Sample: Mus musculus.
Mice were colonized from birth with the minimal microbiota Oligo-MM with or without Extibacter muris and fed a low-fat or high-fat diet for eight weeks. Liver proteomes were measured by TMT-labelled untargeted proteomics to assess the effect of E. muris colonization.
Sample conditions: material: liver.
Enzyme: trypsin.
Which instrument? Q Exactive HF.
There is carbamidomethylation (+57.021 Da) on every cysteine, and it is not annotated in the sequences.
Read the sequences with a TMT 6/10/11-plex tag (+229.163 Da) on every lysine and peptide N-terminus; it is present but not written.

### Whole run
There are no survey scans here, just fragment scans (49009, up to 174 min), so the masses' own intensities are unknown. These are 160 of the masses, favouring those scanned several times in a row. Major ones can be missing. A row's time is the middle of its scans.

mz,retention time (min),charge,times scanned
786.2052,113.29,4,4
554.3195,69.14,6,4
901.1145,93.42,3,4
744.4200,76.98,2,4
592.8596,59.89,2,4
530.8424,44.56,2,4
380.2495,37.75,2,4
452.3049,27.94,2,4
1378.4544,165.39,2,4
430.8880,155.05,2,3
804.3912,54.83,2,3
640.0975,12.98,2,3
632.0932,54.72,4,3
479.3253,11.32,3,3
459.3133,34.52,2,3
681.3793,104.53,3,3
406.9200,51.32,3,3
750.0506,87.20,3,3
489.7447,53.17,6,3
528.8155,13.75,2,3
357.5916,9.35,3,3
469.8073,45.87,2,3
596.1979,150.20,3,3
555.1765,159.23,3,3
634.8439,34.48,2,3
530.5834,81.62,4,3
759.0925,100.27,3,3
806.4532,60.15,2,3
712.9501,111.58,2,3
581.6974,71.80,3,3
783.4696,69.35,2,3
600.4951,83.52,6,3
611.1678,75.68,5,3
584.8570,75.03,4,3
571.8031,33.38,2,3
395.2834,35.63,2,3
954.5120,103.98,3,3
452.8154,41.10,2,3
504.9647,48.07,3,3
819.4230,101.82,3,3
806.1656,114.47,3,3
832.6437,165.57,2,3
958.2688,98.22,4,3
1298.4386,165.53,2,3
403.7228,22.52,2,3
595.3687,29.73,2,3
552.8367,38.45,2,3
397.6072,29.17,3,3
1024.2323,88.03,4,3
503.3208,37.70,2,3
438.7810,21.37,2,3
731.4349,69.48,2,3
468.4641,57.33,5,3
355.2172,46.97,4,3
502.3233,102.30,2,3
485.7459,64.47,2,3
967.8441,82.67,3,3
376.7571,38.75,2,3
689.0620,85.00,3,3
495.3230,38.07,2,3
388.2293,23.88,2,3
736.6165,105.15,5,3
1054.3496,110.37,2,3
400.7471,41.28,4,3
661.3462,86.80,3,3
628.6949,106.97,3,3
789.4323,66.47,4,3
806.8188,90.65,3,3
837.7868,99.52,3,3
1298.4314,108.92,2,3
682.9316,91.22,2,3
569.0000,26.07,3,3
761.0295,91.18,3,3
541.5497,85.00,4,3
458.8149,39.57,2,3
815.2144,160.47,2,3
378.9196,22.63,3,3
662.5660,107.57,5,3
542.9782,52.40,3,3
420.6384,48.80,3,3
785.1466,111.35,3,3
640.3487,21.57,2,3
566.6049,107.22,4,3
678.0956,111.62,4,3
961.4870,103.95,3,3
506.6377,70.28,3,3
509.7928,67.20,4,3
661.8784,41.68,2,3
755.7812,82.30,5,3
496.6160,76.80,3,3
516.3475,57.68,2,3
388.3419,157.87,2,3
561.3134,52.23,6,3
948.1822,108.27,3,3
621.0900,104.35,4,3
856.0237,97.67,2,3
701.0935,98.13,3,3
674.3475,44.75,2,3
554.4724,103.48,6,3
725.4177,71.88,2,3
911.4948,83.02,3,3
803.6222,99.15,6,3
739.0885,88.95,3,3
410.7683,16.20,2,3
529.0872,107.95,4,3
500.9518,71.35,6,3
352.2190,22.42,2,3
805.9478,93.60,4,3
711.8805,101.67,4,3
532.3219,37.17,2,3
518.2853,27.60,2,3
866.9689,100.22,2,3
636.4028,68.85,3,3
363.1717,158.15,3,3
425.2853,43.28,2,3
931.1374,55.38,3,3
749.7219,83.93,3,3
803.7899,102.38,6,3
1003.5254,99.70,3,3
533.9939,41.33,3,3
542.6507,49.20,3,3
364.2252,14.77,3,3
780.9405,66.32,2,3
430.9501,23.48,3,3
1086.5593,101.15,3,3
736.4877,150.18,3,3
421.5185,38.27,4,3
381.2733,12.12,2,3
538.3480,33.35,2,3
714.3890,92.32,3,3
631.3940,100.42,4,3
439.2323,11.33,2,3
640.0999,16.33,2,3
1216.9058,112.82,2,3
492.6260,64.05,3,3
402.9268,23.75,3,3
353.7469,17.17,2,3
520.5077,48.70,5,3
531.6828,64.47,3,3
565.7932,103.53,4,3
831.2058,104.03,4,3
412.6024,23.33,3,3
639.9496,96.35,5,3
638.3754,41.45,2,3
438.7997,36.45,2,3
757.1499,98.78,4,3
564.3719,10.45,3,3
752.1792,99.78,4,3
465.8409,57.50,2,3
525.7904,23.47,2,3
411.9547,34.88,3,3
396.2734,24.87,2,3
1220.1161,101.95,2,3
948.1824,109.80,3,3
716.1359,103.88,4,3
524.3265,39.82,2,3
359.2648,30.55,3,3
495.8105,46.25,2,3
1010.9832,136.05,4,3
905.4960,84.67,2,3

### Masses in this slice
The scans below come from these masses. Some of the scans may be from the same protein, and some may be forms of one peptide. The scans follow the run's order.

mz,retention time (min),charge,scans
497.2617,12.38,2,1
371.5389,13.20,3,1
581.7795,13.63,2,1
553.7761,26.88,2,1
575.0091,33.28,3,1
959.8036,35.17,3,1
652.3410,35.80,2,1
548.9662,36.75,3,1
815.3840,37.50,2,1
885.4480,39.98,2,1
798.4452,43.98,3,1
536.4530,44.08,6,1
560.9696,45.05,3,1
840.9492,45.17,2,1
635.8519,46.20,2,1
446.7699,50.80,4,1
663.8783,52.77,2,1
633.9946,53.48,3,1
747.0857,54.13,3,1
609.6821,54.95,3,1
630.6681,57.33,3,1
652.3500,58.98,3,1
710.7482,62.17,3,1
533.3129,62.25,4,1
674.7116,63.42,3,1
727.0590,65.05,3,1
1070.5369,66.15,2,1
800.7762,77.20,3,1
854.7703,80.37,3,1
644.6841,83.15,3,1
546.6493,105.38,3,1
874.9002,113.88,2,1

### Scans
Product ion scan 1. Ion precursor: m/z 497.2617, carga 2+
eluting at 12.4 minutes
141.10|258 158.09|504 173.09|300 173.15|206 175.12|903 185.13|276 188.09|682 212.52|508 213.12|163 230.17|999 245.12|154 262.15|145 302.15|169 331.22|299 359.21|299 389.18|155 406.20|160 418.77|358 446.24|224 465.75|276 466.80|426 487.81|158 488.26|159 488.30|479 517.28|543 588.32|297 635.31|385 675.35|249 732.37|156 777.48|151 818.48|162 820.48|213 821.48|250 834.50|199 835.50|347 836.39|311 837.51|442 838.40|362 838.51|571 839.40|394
Call: ESAASGSR
Estimated probability: 0.99
Protein: 182 kDa tankyrase-1-binding protein (Tnks1bp1, P58871)
Fragment annotation: y1 +R 175.12, y2 +S 262.15, y4 +SG 406.20, y7 +SAA 635.31, b1 +E 359.21, b2 +S 446.24, b3 +A 517.28, b4 +A 588.32, b5 +S 675.35, b6 +G 732.37, y1-NH3 158.09, y2-NH3 245.12, y3-NH3 302.15, y4-NH3 389.18, a1 331.22, precursor-H2O^2 488.26, intact tag 230.17

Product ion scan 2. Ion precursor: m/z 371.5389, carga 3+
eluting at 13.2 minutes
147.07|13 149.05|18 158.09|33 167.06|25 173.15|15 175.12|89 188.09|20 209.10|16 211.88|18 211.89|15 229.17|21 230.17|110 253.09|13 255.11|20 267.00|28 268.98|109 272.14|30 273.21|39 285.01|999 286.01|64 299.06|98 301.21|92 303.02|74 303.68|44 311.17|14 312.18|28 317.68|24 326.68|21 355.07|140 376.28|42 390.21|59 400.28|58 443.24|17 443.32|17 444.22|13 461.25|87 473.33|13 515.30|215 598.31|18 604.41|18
Call: AVDHATNR
Estimated probability: 0.99
Protein: Very long-chain specific acyl-CoA dehydrogenase, mitochondrial (Acadvl, P50544)
Fragment annotation: y1 +R 175.12, y3 +TN 390.21, y4 +A 461.25, y5 +H 598.31, b1 +A 301.21, b2 +V 400.28, b3 +D 515.30, b4^2 +H 326.68, y1-NH3 158.09, y2-NH3 272.14, y4-H2O 443.24, y4-NH3 444.22, b4-H2O^2 317.68, a1 273.21, intact tag 230.17

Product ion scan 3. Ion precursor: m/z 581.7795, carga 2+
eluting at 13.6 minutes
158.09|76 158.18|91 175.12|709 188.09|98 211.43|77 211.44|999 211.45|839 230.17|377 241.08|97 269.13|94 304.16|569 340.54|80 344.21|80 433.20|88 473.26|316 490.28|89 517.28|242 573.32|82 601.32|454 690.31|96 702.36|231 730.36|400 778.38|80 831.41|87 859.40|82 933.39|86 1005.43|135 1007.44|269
Call: GGEQEEER
Estimated probability: 0.99
Protein: Nuclear migration protein nudC (Nudc, O35685)
Fragment annotation: y1 +R 175.12, y2 +E 304.16, y3 +E 433.20, y5 +QE 690.31, b2 +GG 344.21, b3 +E 473.26, b4 +Q 601.32, b5 +E 730.36, b6 +E 859.40, y1-NH3 158.09, a4 573.32, a5 702.36, a6 831.41, intact tag 230.17

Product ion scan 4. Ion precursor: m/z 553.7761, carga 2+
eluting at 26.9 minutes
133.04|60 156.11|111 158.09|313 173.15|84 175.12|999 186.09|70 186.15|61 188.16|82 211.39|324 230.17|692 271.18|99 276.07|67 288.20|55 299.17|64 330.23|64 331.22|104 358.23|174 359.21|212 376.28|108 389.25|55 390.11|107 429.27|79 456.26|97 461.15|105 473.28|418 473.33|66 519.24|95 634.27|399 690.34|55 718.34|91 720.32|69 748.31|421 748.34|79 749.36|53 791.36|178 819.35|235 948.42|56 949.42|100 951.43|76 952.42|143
Call: ECDNALR
Estimated probability: 0.99
Protein: Talin-1 (Tln1, P26039) (or a close relative)
Fragment annotation: y1 +R 175.12, y2 +L 288.20, y4 +NA 473.28, y6 +CD 748.34, b1 +E 359.21, b2 +C 519.24, b3 +D 634.27, b4 +N 748.31, b5 +A 819.35, y1-NH3 158.09, y2-NH3 271.18, y4-NH3 456.26, a1 331.22, a4 720.32, a5 791.36, internal NA 186.09, internal CD 276.07, internal NAL 299.17, internal CDN 390.11, internal CDNA 461.15, Imm-C(cam) 133.04, intact tag 230.17

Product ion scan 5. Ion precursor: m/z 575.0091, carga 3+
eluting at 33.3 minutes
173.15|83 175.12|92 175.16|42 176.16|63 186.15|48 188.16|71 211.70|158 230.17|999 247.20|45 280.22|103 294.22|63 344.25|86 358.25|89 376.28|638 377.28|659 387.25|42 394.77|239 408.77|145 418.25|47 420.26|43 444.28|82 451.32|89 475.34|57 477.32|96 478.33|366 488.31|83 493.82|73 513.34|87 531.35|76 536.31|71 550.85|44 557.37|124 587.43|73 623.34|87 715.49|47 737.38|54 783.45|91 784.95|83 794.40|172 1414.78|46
Call: KQTIGNSCK
Estimated probability: 0.99
Protein: Eukaryotic translation initiation factor 5 (Eif5, P59325)
Fragment annotation: y1 +K 376.28, y2 +C 536.31, y3 +S 623.34, y4 +N 737.38, y5 +G 794.40, b1 +K 587.43, b1^2 294.22, b2 +Q 715.49, b2^2 358.25, b3^2 +T 408.77, b5^2 +IG 493.82, b6^2 +N 550.85, intact tag 230.17

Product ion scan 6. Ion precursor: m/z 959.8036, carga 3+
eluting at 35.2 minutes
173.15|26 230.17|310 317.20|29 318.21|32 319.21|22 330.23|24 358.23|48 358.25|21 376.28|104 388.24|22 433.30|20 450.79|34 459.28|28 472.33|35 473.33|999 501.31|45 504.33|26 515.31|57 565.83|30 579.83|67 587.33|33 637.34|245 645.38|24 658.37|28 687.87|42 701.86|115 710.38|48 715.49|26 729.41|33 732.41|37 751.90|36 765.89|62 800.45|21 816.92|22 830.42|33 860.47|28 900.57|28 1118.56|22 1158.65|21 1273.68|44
Call: QKANEEDEQEEGGDGASGDPK
Estimated probability: 0.99
Protein: 28 kDa heat- and acid-stable phosphoprotein (Pdap1, Q3UHX2)
Fragment annotation: y1 +K 376.28, y2 +P 473.33, y4 +GD 645.38, y5 +S 732.41, y7 +GA 860.47, b1 +Q 358.23, b2 +K 715.49, b2^2 358.25, b4 +AN 900.57, b4^2 450.79, b5^2 +E 515.31, b6 +E 1158.65, b6^2 579.83, b7 +D 1273.68, b7^2 637.34, b8^2 +E 701.86, b9^2 +Q 765.89, b10^2 +E 830.42, a1 330.23, intact tag 230.17

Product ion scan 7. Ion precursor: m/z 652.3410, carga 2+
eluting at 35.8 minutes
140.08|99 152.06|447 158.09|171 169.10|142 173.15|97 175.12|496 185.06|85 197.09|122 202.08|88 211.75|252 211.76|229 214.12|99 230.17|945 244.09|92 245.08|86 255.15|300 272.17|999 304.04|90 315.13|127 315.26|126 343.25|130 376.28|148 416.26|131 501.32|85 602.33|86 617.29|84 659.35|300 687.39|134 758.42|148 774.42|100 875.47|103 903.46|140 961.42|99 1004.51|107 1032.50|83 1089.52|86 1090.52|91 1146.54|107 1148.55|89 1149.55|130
Call: LGTGESEEPR
Estimated probability: 0.99
Protein: 182 kDa tankyrase-1-binding protein (Tnks1bp1, P58871)
Fragment annotation: y1 +R 175.12, y2 +P 272.17, y5 +SEE 617.29, y9 961.42, b1 +L 343.25, b3 +GT 501.32, b5 +GE 687.39, b6 +S 774.42, b7 +E 903.46, b8 +E 1032.50, y1-NH3 158.09, y2-NH3 255.15, a1 315.26, a7 875.47, a8 1004.51, intact tag 230.17

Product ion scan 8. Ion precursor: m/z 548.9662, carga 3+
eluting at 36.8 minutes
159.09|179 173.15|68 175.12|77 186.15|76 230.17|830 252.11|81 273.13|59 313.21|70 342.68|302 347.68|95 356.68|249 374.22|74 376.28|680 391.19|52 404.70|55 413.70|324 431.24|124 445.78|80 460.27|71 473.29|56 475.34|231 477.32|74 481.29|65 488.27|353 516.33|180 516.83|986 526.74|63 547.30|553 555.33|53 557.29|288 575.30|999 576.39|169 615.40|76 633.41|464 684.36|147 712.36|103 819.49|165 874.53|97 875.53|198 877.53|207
Call: GGSGSHNWGTVK
Estimated probability: 0.99
Protein: SERPINE1 mRNA-binding protein 1 (Serbp1, Q9CY58)
Fragment annotation: y1 +K 376.28, y2 +V 475.34, y3 +T 576.39, y4 +G 633.41, y5 +W 819.49, b3 +GGS 431.24, b4 +G 488.27, b5 +S 575.30, b6 +H 712.36, b6^2 356.68, b7^2 +N 413.70, y4-H2O 615.40, b5-H2O 557.29, b6-H2O^2 347.68, b7-H2O^2 404.70, b9-NH3^2 526.74, a4 460.27, a5 547.30, a6 684.36, internal HN 252.11, Imm-W 159.09, intact tag 230.17

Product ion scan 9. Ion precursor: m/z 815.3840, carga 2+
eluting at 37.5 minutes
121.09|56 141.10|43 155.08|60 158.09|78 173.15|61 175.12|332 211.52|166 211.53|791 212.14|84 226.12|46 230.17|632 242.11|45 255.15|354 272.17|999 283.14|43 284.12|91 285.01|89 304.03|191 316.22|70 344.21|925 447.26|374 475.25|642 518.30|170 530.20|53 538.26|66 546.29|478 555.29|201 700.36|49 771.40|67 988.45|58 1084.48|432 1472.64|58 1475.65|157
Call: NMAPGAGCSPGEPR
Estimated probability: 0.99
Protein: 182 kDa tankyrase-1-binding protein (Tnks1bp1, P58871)
Fragment annotation: y1 +R 175.12, y2 +P 272.17, y5 +PGE 555.29, y11 1084.48, b1 +N 344.21, b2 +M 475.25, b3 +A 546.29, b5 +PG 700.36, b6 +A 771.40, b8 +GC 988.45, y1-NH3 158.09, y2-NH3 255.15, y5-NH3 538.26, a1 316.22, a2 447.26, a3 518.30, internal PG 155.08, internal APG 226.12, internal SPG 242.11, internal PGAG 283.14, internal PGE 284.12, internal PGAGCS 530.20, intact tag 230.17

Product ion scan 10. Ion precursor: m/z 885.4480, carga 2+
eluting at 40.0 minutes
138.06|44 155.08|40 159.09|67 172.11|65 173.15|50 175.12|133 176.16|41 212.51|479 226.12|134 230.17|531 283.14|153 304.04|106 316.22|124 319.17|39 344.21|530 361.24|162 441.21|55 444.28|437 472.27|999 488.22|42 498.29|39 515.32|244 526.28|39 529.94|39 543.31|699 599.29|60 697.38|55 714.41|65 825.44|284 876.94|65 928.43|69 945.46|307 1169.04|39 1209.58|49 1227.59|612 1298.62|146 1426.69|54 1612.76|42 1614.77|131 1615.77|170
Call: NQAPGQPGASQWGSR
Estimated probability: 0.99
Protein: DAZ-associated protein 1 (Dazap1, Q9JII5)
Fragment annotation: y1 +R 175.12, y3 +GS 319.17, y9 945.46, y12 +PGQ 1227.59, y13 +A 1298.62, y14 +Q 1426.69, b1 +N 344.21, b2 +Q 472.27, b3 +A 543.31, b5 +PG 697.38, b6 +Q 825.44, y4-NH3 488.22, y9-NH3 928.43, y12-H2O 1209.58, b3-NH3 526.28, a1 316.22, a2 444.28, a3 515.32, precursor-NH3^2 876.94, internal PG 155.08, internal QP 226.12, internal PGQ 283.14, internal PGASQ 441.21, Imm-W 159.09, intact tag 230.17

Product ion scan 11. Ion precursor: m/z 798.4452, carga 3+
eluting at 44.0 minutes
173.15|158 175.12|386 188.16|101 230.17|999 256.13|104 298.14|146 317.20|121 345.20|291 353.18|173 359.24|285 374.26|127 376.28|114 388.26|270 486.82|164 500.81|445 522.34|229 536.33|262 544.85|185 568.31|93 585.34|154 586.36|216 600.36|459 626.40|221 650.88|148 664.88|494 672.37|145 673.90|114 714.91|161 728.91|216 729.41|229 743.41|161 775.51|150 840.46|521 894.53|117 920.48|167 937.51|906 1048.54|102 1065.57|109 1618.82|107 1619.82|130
Call: STKPQAQEQPPASPEALR
Estimated probability: 0.99
Protein: Proline dehydrogenase 1, mitochondrial (Prodh, Q9WU79)
Fragment annotation: y1 +R 175.12, y3 +AL 359.24, y5 +PE 585.34, y6 +S 672.37, y7 +A 743.41, y8 +P 840.46, y9 +P 937.51, y10 +Q 1065.57, y15 1618.82, b1 +S 317.20, b3 +TK 775.51, b3^2 388.26, b5^2 +PQ 500.81, b6^2 +A 536.33, b7^2 +Q 600.36, b8^2 +E 664.88, b9^2 +Q 728.91, y5-NH3 568.31, y9-NH3 920.48, y10-NH3 1048.54, internal PAS 256.13, internal PEA 298.14, internal PPAS 353.18, intact tag 230.17, b9^2 isotope 729.41, y15 isotope 1619.82

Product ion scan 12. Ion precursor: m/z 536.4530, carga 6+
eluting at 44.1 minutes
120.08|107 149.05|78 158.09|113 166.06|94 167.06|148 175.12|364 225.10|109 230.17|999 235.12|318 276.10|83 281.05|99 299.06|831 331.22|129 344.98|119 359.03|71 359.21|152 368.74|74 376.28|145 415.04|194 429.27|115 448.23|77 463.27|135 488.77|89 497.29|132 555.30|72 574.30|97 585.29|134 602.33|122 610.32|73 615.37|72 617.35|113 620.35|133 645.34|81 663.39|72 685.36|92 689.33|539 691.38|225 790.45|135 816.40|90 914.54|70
Call: ESQDPHSIHDKELQDQEFGKR via the M+3 peak
Estimated probability: 0.85
Protein: 182 kDa tankyrase-1-binding protein (Tnks1bp1, P58871)
Fragment annotation: y1 +R 175.12, y4^2 +FGK 368.74, y6^2 +QE 497.29, b1 +E 359.21, b3 +SQ 574.30, b4 +D 689.33, y1-NH3 158.09, y6-NH3^2 488.77, y8-NH3^2 610.32, a1 331.22, internal DKE 602.33, Imm-F 120.08, intact tag 230.17

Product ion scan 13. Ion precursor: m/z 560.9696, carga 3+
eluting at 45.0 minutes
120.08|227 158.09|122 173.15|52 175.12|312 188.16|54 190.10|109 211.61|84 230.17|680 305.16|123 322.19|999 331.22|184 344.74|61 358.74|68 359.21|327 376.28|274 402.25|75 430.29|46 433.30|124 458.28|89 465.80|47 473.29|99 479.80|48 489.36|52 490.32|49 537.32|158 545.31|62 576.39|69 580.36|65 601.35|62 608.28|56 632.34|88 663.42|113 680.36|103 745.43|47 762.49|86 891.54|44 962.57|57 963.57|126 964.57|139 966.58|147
Call: ATAQQDQEFGK
Estimated probability: 0.98
Protein: 182 kDa tankyrase-1-binding protein (Tnks1bp1, P58871) (or a close relative)
Fragment annotation: y1 +K 376.28, y2 +G 433.30, y3 +F 580.36, b2 +AT 402.25, b3 +A 473.29, b4 +Q 601.35, Imm-F 120.08, intact tag 230.17

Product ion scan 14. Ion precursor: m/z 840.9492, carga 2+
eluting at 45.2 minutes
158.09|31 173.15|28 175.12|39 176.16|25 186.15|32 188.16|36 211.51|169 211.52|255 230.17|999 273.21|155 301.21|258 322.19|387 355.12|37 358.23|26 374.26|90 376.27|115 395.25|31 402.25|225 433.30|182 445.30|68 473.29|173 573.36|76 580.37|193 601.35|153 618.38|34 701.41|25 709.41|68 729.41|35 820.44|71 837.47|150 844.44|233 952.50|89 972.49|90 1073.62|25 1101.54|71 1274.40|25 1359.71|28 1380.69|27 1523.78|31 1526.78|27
The same neutral mass as scan 13, at another charge and at about the same time. The peaks in common include that scan's b2, b3, b4, y1, y2 and y3.
Call: ATAQQDQEFGK
Estimated probability: 0.99
Protein: 182 kDa tankyrase-1-binding protein (Tnks1bp1, P58871) (or a close relative)
Fragment annotation: y1 +K 376.27, y2 +G 433.30, y3 +F 580.37, y4 +E 709.41, y5 +Q 837.47, y6 +D 952.50, y10 1380.69, b1 +A 301.21, b2 +T 402.25, b3 +A 473.29, b4 +Q 601.35, b5 +Q 729.41, b6 +D 844.44, b7 +Q 972.49, b8 +E 1101.54, y5-NH3 820.44, a1 273.21, a2 374.26, a3 445.30, a4 573.36, a5 701.41, intact tag 230.17

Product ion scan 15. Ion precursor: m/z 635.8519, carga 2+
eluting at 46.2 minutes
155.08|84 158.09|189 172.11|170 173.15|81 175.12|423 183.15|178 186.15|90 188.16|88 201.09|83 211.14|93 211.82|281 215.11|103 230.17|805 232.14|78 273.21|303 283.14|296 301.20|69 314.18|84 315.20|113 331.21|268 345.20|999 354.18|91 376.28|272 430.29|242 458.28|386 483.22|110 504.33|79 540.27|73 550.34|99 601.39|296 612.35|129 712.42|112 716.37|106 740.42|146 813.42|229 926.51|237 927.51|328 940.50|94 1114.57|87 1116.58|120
Call: DLPGQAEVGR
Estimated probability: 0.99
Protein: 182 kDa tankyrase-1-binding protein (Tnks1bp1, P58871)
Fragment annotation: y1 +R 175.12, y2 +G 232.14, y3 +V 331.21, y7 716.37, y8 +P 813.42, y9 +L 926.51, b1 +D 345.20, b2 +L 458.28, b4 +PG 612.35, b5 +Q 740.42, b7 +AE 940.50, y1-NH3 158.09, y2-NH3 215.11, y3-NH3 314.18, a2 430.29, a5 712.42, internal PG 155.08, internal LP-CO 183.15, internal AE 201.09, internal LP 211.14, internal PGQ 283.14, internal PGQA 354.18, internal PGQAE 483.22, intact tag 230.17

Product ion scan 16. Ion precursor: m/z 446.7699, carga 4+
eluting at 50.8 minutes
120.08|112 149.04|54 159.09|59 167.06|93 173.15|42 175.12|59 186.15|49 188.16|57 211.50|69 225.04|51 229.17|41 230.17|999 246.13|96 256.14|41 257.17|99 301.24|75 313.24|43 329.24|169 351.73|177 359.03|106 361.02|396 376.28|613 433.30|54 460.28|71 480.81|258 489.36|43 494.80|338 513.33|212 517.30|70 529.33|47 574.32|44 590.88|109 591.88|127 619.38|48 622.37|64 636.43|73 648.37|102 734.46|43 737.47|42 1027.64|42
Call: VMGGGKPWHK
Estimated probability: 0.99
Protein: Cysteine and glycine-rich protein 3 (Csrp3, P50462)
Fragment annotation: y1 +K 376.28, y2 +H 513.33, y2^2 257.17, b1 +V 329.24, b2 +M 460.28, b3 +G 517.30, b4 +G 574.32, b6^2 +GK 494.80, a1 301.24, internal GGGK 529.33, Imm-W 159.09, intact tag 230.17

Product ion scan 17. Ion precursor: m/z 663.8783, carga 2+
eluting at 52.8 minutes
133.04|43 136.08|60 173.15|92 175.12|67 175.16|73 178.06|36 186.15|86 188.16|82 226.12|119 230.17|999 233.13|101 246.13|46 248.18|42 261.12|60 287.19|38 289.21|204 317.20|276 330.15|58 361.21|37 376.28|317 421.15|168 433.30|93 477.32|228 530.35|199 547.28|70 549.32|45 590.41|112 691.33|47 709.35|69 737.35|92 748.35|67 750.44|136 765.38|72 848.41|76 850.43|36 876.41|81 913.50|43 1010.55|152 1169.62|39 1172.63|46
Call: SPYCITK
Estimated probability: 0.99
Protein: D-beta-hydroxybutyrate dehydrogenase, mitochondrial (Bdh1, Q80XN0)
Fragment annotation: y1 +K 376.28, y2 +T 477.32, y3 +I 590.41, y4 +C 750.44, y5 +Y 913.50, y6 +P 1010.55, b1 +S 317.20, b4 +PYC 737.35, b5 +I 850.43, a1 289.21, a3 549.32, a4 709.35, internal PYC 421.15, Imm-C(cam) 133.04, Imm-Y 136.08, intact tag 230.17

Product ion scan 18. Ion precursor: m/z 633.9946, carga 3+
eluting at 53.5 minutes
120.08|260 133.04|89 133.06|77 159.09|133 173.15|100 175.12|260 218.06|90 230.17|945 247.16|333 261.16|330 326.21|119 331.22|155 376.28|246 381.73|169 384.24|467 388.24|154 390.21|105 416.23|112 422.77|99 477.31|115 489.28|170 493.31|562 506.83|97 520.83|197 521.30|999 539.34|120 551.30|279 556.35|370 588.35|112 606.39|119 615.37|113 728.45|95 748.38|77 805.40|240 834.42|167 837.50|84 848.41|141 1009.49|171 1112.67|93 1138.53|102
Call: PGHLQEGFGCVVTNR
Estimated probability: 0.99
Protein: SERPINE1 mRNA-binding protein 1 (Serbp1, Q9CY58)
Fragment annotation: y1 +R 175.12, y3 +TN 390.21, y4 +V 489.28, y5 +V 588.35, y6 +C 748.38, y7 +G 805.40, y9 +GF 1009.49, y10 +E 1138.53, b2 +PG 384.24, b3 +H 521.30, b3^2 261.16, b5^2 +LQ 381.73, a3 493.31, internal GC 218.06, Imm-F 120.08, Imm-C(cam) 133.04, intact tag 230.17

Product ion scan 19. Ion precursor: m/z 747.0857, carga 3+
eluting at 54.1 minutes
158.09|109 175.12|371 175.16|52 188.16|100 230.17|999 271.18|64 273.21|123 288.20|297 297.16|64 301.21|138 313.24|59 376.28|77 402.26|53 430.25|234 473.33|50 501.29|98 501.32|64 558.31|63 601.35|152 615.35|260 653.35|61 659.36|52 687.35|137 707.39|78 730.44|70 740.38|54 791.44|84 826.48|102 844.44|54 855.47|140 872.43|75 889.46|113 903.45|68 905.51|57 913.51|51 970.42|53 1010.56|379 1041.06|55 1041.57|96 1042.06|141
Call: AEAGEGQKPSPAQLELR
Estimated probability: 0.99
Protein: Pyridoxal kinase (Pdxk, Q8K183)
Fragment annotation: y1 +R 175.12, y2 +L 288.20, y7 826.48, y8 +S 913.51, y9 +P 1010.56, y15^2 905.51, b1 +A 301.21, b2 +E 430.25, b3 +A 501.29, b4 +G 558.31, b5 +E 687.35, b7 +GQ 872.43, b8^2 +K 615.35, b10^2 +PS 707.39, b12^2 +PA 791.44, b13^2 +Q 855.47, y1-NH3 158.09, y2-NH3 271.18, a1 273.21, a2 402.26, a5 659.36, a7 844.44, internal PAQ 297.16, intact tag 230.17

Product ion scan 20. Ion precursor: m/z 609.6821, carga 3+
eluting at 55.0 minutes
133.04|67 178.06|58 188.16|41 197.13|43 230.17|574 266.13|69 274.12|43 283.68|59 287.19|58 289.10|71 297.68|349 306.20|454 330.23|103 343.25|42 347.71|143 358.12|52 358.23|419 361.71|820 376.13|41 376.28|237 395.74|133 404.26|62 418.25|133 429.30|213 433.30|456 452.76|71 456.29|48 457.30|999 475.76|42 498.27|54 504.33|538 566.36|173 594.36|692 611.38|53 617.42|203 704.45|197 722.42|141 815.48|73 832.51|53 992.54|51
Call: GAVHQLCQSLAGK
Estimated probability: 0.99
Protein: Dihydropteridine reductase (Qdpr, Q8BVI4)
Fragment annotation: y1 +K 376.28, y2 +G 433.30, y3 +A 504.33, y4 +L 617.42, y5 +S 704.45, y6 +Q 832.51, y7 +C 992.54, b1 +G 287.19, b2 +A 358.23, b3 +V 457.30, b4 +H 594.36, b4^2 297.68, b5 +Q 722.42, b5^2 361.71, b6^2 +L 418.25, b7^2 +C 498.27, y6-NH3 815.48, a2 330.23, a3 429.30, a4 566.36, internal HQ 266.13, internal LC 274.12, internal CQ 289.10, internal CQS-H2O 358.12, internal CQS 376.13, Imm-C(cam) 133.04, intact tag 230.17

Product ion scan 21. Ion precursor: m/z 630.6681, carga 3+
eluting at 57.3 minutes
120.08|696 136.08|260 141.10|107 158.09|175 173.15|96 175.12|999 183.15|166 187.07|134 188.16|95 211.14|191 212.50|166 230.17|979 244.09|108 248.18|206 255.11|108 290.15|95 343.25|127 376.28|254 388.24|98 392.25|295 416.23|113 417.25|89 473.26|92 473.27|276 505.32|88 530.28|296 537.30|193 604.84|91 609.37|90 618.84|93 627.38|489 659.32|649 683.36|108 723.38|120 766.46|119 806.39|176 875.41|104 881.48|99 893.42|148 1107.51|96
Call: GEGGEFSVDRPIIER
Estimated probability: 0.99
Protein: SERPINE1 mRNA-binding protein 1 (Serbp1, Q9CY58)
Fragment annotation: y1 +R 175.12, y3 +IE 417.25, y5 +PI 627.38, y6^2 +R 392.25, b2 +GE 416.23, b3 +G 473.26, b4 +G 530.28, b5 +E 659.32, b6 +F 806.39, b7 +S 893.42, b9 +VD 1107.51, y1-NH3 158.09, y5-H2O 609.37, y6-NH3 766.46, y7-NH3 881.48, b7-H2O 875.41, a2 388.24, internal PI-CO 183.15, internal EG 187.07, internal PI 211.14, internal EGG 244.09, Imm-F 120.08, intact tag 230.17

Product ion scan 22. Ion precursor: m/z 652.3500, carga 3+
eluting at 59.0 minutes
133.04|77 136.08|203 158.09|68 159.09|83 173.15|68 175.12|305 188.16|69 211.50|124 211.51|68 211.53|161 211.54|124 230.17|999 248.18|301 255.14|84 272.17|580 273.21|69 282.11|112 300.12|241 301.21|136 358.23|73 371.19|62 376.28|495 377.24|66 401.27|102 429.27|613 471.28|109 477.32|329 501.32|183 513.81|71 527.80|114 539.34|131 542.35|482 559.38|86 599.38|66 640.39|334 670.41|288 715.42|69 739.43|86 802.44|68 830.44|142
Call: AGALQCSPSDVYTK
Estimated probability: 0.99
Protein: Talin-1 (Tln1, P26039)
Fragment annotation: y1 +K 376.28, y2 +T 477.32, y3 +Y 640.39, b1 +A 301.21, b2 +G 358.23, b3 +A 429.27, b4 +L 542.35, b5 +Q 670.41, b6 +C 830.44, a1 273.21, a3 401.27, a6 802.44, internal PSD-H2O 282.11, internal PSD 300.12, Imm-C(cam) 133.04, Imm-Y 136.08, intact tag 230.17

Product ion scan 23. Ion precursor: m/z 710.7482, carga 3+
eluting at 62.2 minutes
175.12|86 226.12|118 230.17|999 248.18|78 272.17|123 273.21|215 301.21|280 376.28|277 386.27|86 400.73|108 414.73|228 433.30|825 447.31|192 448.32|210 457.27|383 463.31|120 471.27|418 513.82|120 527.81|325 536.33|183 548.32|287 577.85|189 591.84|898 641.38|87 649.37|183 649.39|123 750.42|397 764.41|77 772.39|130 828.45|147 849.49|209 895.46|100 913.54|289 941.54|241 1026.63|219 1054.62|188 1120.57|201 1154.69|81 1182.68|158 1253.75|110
Call: RPNSGSLIQVVTTDGK
Estimated probability: 0.99
Protein: Dihydropteridine reductase (Qdpr, Q8BVI4)
Fragment annotation: y1 +K 376.28, y2 +G 433.30, y3 +D 548.32, y4 +T 649.37, y5 +T 750.42, y6 +V 849.49, b1 +R 386.27, b6 828.45, b6^2 414.73, b7 +L 941.54, b7^2 471.27, b8 +I 1054.62, b8^2 527.81, b9 +Q 1182.68, b9^2 591.84, b10^2 +V 641.38, a7 913.54, a8 1026.63, a9 1154.69, intact tag 230.17

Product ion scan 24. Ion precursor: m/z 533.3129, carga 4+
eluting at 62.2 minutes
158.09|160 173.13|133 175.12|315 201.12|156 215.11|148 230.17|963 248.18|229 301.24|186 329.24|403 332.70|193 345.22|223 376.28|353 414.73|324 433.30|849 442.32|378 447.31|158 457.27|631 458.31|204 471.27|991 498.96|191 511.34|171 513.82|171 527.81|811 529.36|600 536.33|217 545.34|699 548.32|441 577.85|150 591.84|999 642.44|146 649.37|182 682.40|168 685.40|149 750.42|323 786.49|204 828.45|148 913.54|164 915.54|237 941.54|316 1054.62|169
Same neutral mass as scan 23, in a different charge state and at about the same time. Shared peaks include that scan's b8, b8^2, b9^2, y1, y2, y3, y4 and y5.
Call: RPNSGSLIQVVTTDGK
Estimated probability: 0.99
Protein: Dihydropteridine reductase (Qdpr, Q8BVI4)
Fragment annotation: y1 +K 376.28, y2 +G 433.30, y3 +D 548.32, y4 +T 649.37, y5 +T 750.42, b6 828.45, b6^2 414.73, b7 +L 941.54, b7^2 471.27, b8 +I 1054.62, b8^2 527.81, b9^2 +Q 591.84, b11-NH3^2 682.40, a7 913.54, internal SL-CO 173.13, internal SL 201.12, intact tag 230.17
Likely also present: VISLSGEHSIIGR, charge 3, m/z 532.98; its peaks: y1 175.12, y3 345.22, b2 442.32, y4 458.31, b3 529.36, y5 545.34, b4 642.44, b6 786.49, b7 915.54

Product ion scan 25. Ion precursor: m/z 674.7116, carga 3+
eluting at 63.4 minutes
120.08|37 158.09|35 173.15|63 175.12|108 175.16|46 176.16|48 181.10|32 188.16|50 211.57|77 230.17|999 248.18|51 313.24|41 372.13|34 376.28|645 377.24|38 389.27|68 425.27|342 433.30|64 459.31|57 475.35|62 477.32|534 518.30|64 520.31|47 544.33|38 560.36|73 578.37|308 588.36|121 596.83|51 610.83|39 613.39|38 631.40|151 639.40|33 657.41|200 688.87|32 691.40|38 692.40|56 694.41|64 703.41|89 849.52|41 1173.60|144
Call: FKDPNCVGTVLASR
Estimated probability: 0.85
Protein: DAZ-associated protein 1 (Dazap1, Q9JII5)
Fragment annotation: y1 +R 175.12, y7 703.41, y11 1173.60, b1 +F 377.24, b3 +KD 849.52, b3^2 425.27, b6^2 +PNC 610.83, b8^2 +VG 688.87, y1-NH3 158.09, Imm-F 120.08, intact tag 230.17

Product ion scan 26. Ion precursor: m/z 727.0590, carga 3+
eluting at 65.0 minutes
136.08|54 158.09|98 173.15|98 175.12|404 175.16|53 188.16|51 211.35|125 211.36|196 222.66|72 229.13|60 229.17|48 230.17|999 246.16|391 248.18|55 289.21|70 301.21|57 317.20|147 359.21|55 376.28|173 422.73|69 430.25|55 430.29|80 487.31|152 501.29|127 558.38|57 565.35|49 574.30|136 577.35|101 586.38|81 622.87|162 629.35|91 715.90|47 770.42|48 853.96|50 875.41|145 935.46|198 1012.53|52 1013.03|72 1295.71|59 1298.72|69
Call: SLGVGEKDWTSSVEAR
Estimated probability: 0.90
Protein: 182 kDa tankyrase-1-binding protein (Tnks1bp1, P58871)
Fragment annotation: y1 +R 175.12, y2 +A 246.16, y8 935.46, b1 +S 317.20, b2 +L 430.29, b3 +G 487.31, b4 +V 586.38, b7^2 +GEK 565.35, b8^2 +D 622.87, b9^2 +W 715.90, y1-NH3 158.09, y2-NH3 229.13, a1 289.21, a4 558.38, intact tag 230.17

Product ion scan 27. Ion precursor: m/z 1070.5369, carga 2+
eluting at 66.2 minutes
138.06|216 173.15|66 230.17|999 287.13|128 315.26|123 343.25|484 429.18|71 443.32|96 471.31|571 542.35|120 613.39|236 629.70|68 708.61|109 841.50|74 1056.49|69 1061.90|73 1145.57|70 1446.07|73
Call: LQAALDNEAGGRPAMEPGN
Estimated probability: 0.90
Protein: Heterogeneous nuclear ribonucleoprotein U (Hnrnpu, Q8VEK3)
Fragment annotation: y3 +PGN 287.13, y11 1056.49, b1 +L 343.25, b2 +Q 471.31, b3 +A 542.35, b4 +A 613.39, b6 +LD 841.50, a1 315.26, a2 443.32, internal PAME 429.18, intact tag 230.17

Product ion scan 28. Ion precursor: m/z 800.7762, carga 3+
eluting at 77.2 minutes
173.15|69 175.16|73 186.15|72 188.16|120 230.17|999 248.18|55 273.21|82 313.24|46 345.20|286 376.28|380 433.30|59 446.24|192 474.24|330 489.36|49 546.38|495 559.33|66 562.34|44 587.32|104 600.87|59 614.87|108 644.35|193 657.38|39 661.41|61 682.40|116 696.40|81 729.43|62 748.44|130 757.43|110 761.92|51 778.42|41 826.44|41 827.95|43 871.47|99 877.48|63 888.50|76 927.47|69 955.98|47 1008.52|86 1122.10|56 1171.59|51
Call: no confident match

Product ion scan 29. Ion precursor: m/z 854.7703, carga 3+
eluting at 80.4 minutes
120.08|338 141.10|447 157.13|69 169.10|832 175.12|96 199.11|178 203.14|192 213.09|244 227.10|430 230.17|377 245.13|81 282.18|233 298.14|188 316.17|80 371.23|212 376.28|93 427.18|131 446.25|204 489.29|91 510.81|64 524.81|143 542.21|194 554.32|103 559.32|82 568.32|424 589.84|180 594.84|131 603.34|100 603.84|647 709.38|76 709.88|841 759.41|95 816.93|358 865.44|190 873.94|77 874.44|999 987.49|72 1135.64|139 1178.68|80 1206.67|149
Call: TDKSSASAPDVDDPEAFPALA
Estimated probability: 0.99
Protein: SERPINE1 mRNA-binding protein 1 (Serbp1, Q9CY58)
Fragment annotation: y2 +LA 203.14, y4 +PA 371.23, b2 +TD 446.25, b5^2 +KSS 489.29, b6^2 +A 524.81, b7 +S 1135.64, b7^2 568.32, b8 +A 1206.67, b8^2 603.84, b10^2 +PD 709.88, b11^2 +V 759.41, b12^2 +D 816.93, b13^2 +D 874.44, b15^2 +PE 987.49, b7-H2O^2 559.32, b8-H2O^2 594.84, b13-H2O^2 865.44, a8 1178.68, internal AP-CO 141.10, internal AP 169.10, internal PE-CO 199.11, internal PD 213.09, internal PE 227.10, internal FP 245.13, internal PAL 282.18, internal PEA 298.14, internal AFP 316.17, internal PDVD 427.18, internal PDVDD 542.21, Imm-F 120.08, intact tag 230.17

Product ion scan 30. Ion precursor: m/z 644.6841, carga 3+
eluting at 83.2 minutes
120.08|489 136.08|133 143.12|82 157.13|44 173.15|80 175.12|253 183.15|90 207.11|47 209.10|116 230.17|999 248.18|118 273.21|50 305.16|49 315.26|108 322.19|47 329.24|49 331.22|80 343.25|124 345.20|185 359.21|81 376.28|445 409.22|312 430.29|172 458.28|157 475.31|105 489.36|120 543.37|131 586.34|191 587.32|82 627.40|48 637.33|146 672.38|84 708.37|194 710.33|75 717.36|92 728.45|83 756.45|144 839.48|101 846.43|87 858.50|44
Call: none found

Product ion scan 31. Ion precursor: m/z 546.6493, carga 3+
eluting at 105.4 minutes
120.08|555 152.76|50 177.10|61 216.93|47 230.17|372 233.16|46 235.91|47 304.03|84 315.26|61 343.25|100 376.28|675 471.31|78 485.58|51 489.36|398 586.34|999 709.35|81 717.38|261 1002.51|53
Call: LQDMLDGFIK
Estimated probability: 0.99
Protein: Eukaryotic translation initiation factor 5 (Eif5, P59325)
Fragment annotation: y1 +K 376.28, y2 +I 489.36, b1 +L 343.25, b2 +Q 471.31, b3 +D 586.34, b4 +M 717.38, b7 +LDG 1002.51, a1 315.26, Imm-F 120.08, intact tag 230.17

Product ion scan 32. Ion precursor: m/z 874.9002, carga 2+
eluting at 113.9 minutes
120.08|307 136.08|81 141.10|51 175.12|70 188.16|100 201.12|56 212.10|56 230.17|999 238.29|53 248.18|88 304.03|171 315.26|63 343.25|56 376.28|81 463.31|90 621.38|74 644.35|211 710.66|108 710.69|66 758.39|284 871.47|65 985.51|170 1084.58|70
Call: unassigned

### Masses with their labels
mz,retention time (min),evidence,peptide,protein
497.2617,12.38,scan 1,ESAASGSR,Tnks1bp1
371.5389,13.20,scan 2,AVDHATNR,Acadvl
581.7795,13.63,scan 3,GGEQEEER,Nudc
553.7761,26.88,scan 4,ECDNALR,Tln1 (or a close relative)
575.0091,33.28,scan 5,KQTIGNSCK,Eif5
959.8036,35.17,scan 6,QKANEEDEQEEGGDGASGDPK,Pdap1
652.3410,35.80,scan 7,LGTGESEEPR,Tnks1bp1
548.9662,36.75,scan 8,GGSGSHNWGTVK,Serbp1
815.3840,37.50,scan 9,NMAPGAGCSPGEPR,Tnks1bp1
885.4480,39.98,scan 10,NQAPGQPGASQWGSR,Dazap1
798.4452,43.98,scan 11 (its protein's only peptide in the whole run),STKPQAQEQPPASPEALR,Prodh (rests on one peptide)
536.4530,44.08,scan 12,ESQDPHSIHDKELQDQEFGKR via the M+3 peak,Tnks1bp1
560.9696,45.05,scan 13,ATAQQDQEFGK,Tnks1bp1 (or a close relative)
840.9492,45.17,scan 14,ATAQQDQEFGK,Tnks1bp1 (or a close relative)
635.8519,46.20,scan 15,DLPGQAEVGR,Tnks1bp1
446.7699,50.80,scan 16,VMGGGKPWHK,Csrp3
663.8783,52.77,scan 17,SPYCITK,Bdh1
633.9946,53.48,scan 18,PGHLQEGFGCVVTNR,Serbp1
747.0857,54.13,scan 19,AEAGEGQKPSPAQLELR,Pdxk
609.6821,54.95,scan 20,GAVHQLCQSLAGK,Qdpr
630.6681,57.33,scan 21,GEGGEFSVDRPIIER,Serbp1
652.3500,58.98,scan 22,AGALQCSPSDVYTK,Tln1
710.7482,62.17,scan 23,RPNSGSLIQVVTTDGK,Qdpr
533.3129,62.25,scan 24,RPNSGSLIQVVTTDGK,Qdpr
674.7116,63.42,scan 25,FKDPNCVGTVLASR,Dazap1
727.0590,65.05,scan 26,SLGVGEKDWTSSVEAR,Tnks1bp1
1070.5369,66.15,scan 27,LQAALDNEAGGRPAMEPGN,Hnrnpu
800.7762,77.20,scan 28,unknown,-
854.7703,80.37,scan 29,TDKSSASAPDVDDPEAFPALA,Serbp1
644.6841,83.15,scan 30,unknown,-
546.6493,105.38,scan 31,LQDMLDGFIK,Eif5
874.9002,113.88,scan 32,unknown,-

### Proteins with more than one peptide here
- Scans 1, 7, 9, 12, 13, 14, 15 and 26: 7 peptides of 182 kDa tankyrase-1-binding protein (Tnks1bp1, P58871). These scans cover residues 844-864, 936-946, 1202-1227, 1230-1239, 1282-1295 and 1462-1469 of its 1720 residues. 1 of the peptides could also come from a close relative.
- Scans 4 and 22: 2 peptides of Talin-1 (Tln1, P26039). These scans cover residues 1362-1368 and 1934-1947 of its 2541 residues. 1 of the peptides could also come from a close relative.
- Scans 5 and 31: 2 peptides of Eukaryotic translation initiation factor 5 (Eif5, P59325). These scans cover residues 85-94 and 115-123 of its 429 residues.
- Scans 8, 18, 21 and 29: 4 peptides of SERPINE1 mRNA-binding protein 1 (Serbp1, Q9CY58). These scans cover residues 2-16, 146-160, 217-228 and 387-407 of its 407 residues.
- Scans 10 and 25: 2 peptides of DAZ-associated protein 1 (Dazap1, Q9JII5). These scans cover residues 58-71 and 195-209 of its 406 residues.
- Scans 20, 23 and 24: 2 peptides of Dihydropteridine reductase (Qdpr, Q8BVI4). These scans cover residues 152-164 and 218-233 of its 241 residues.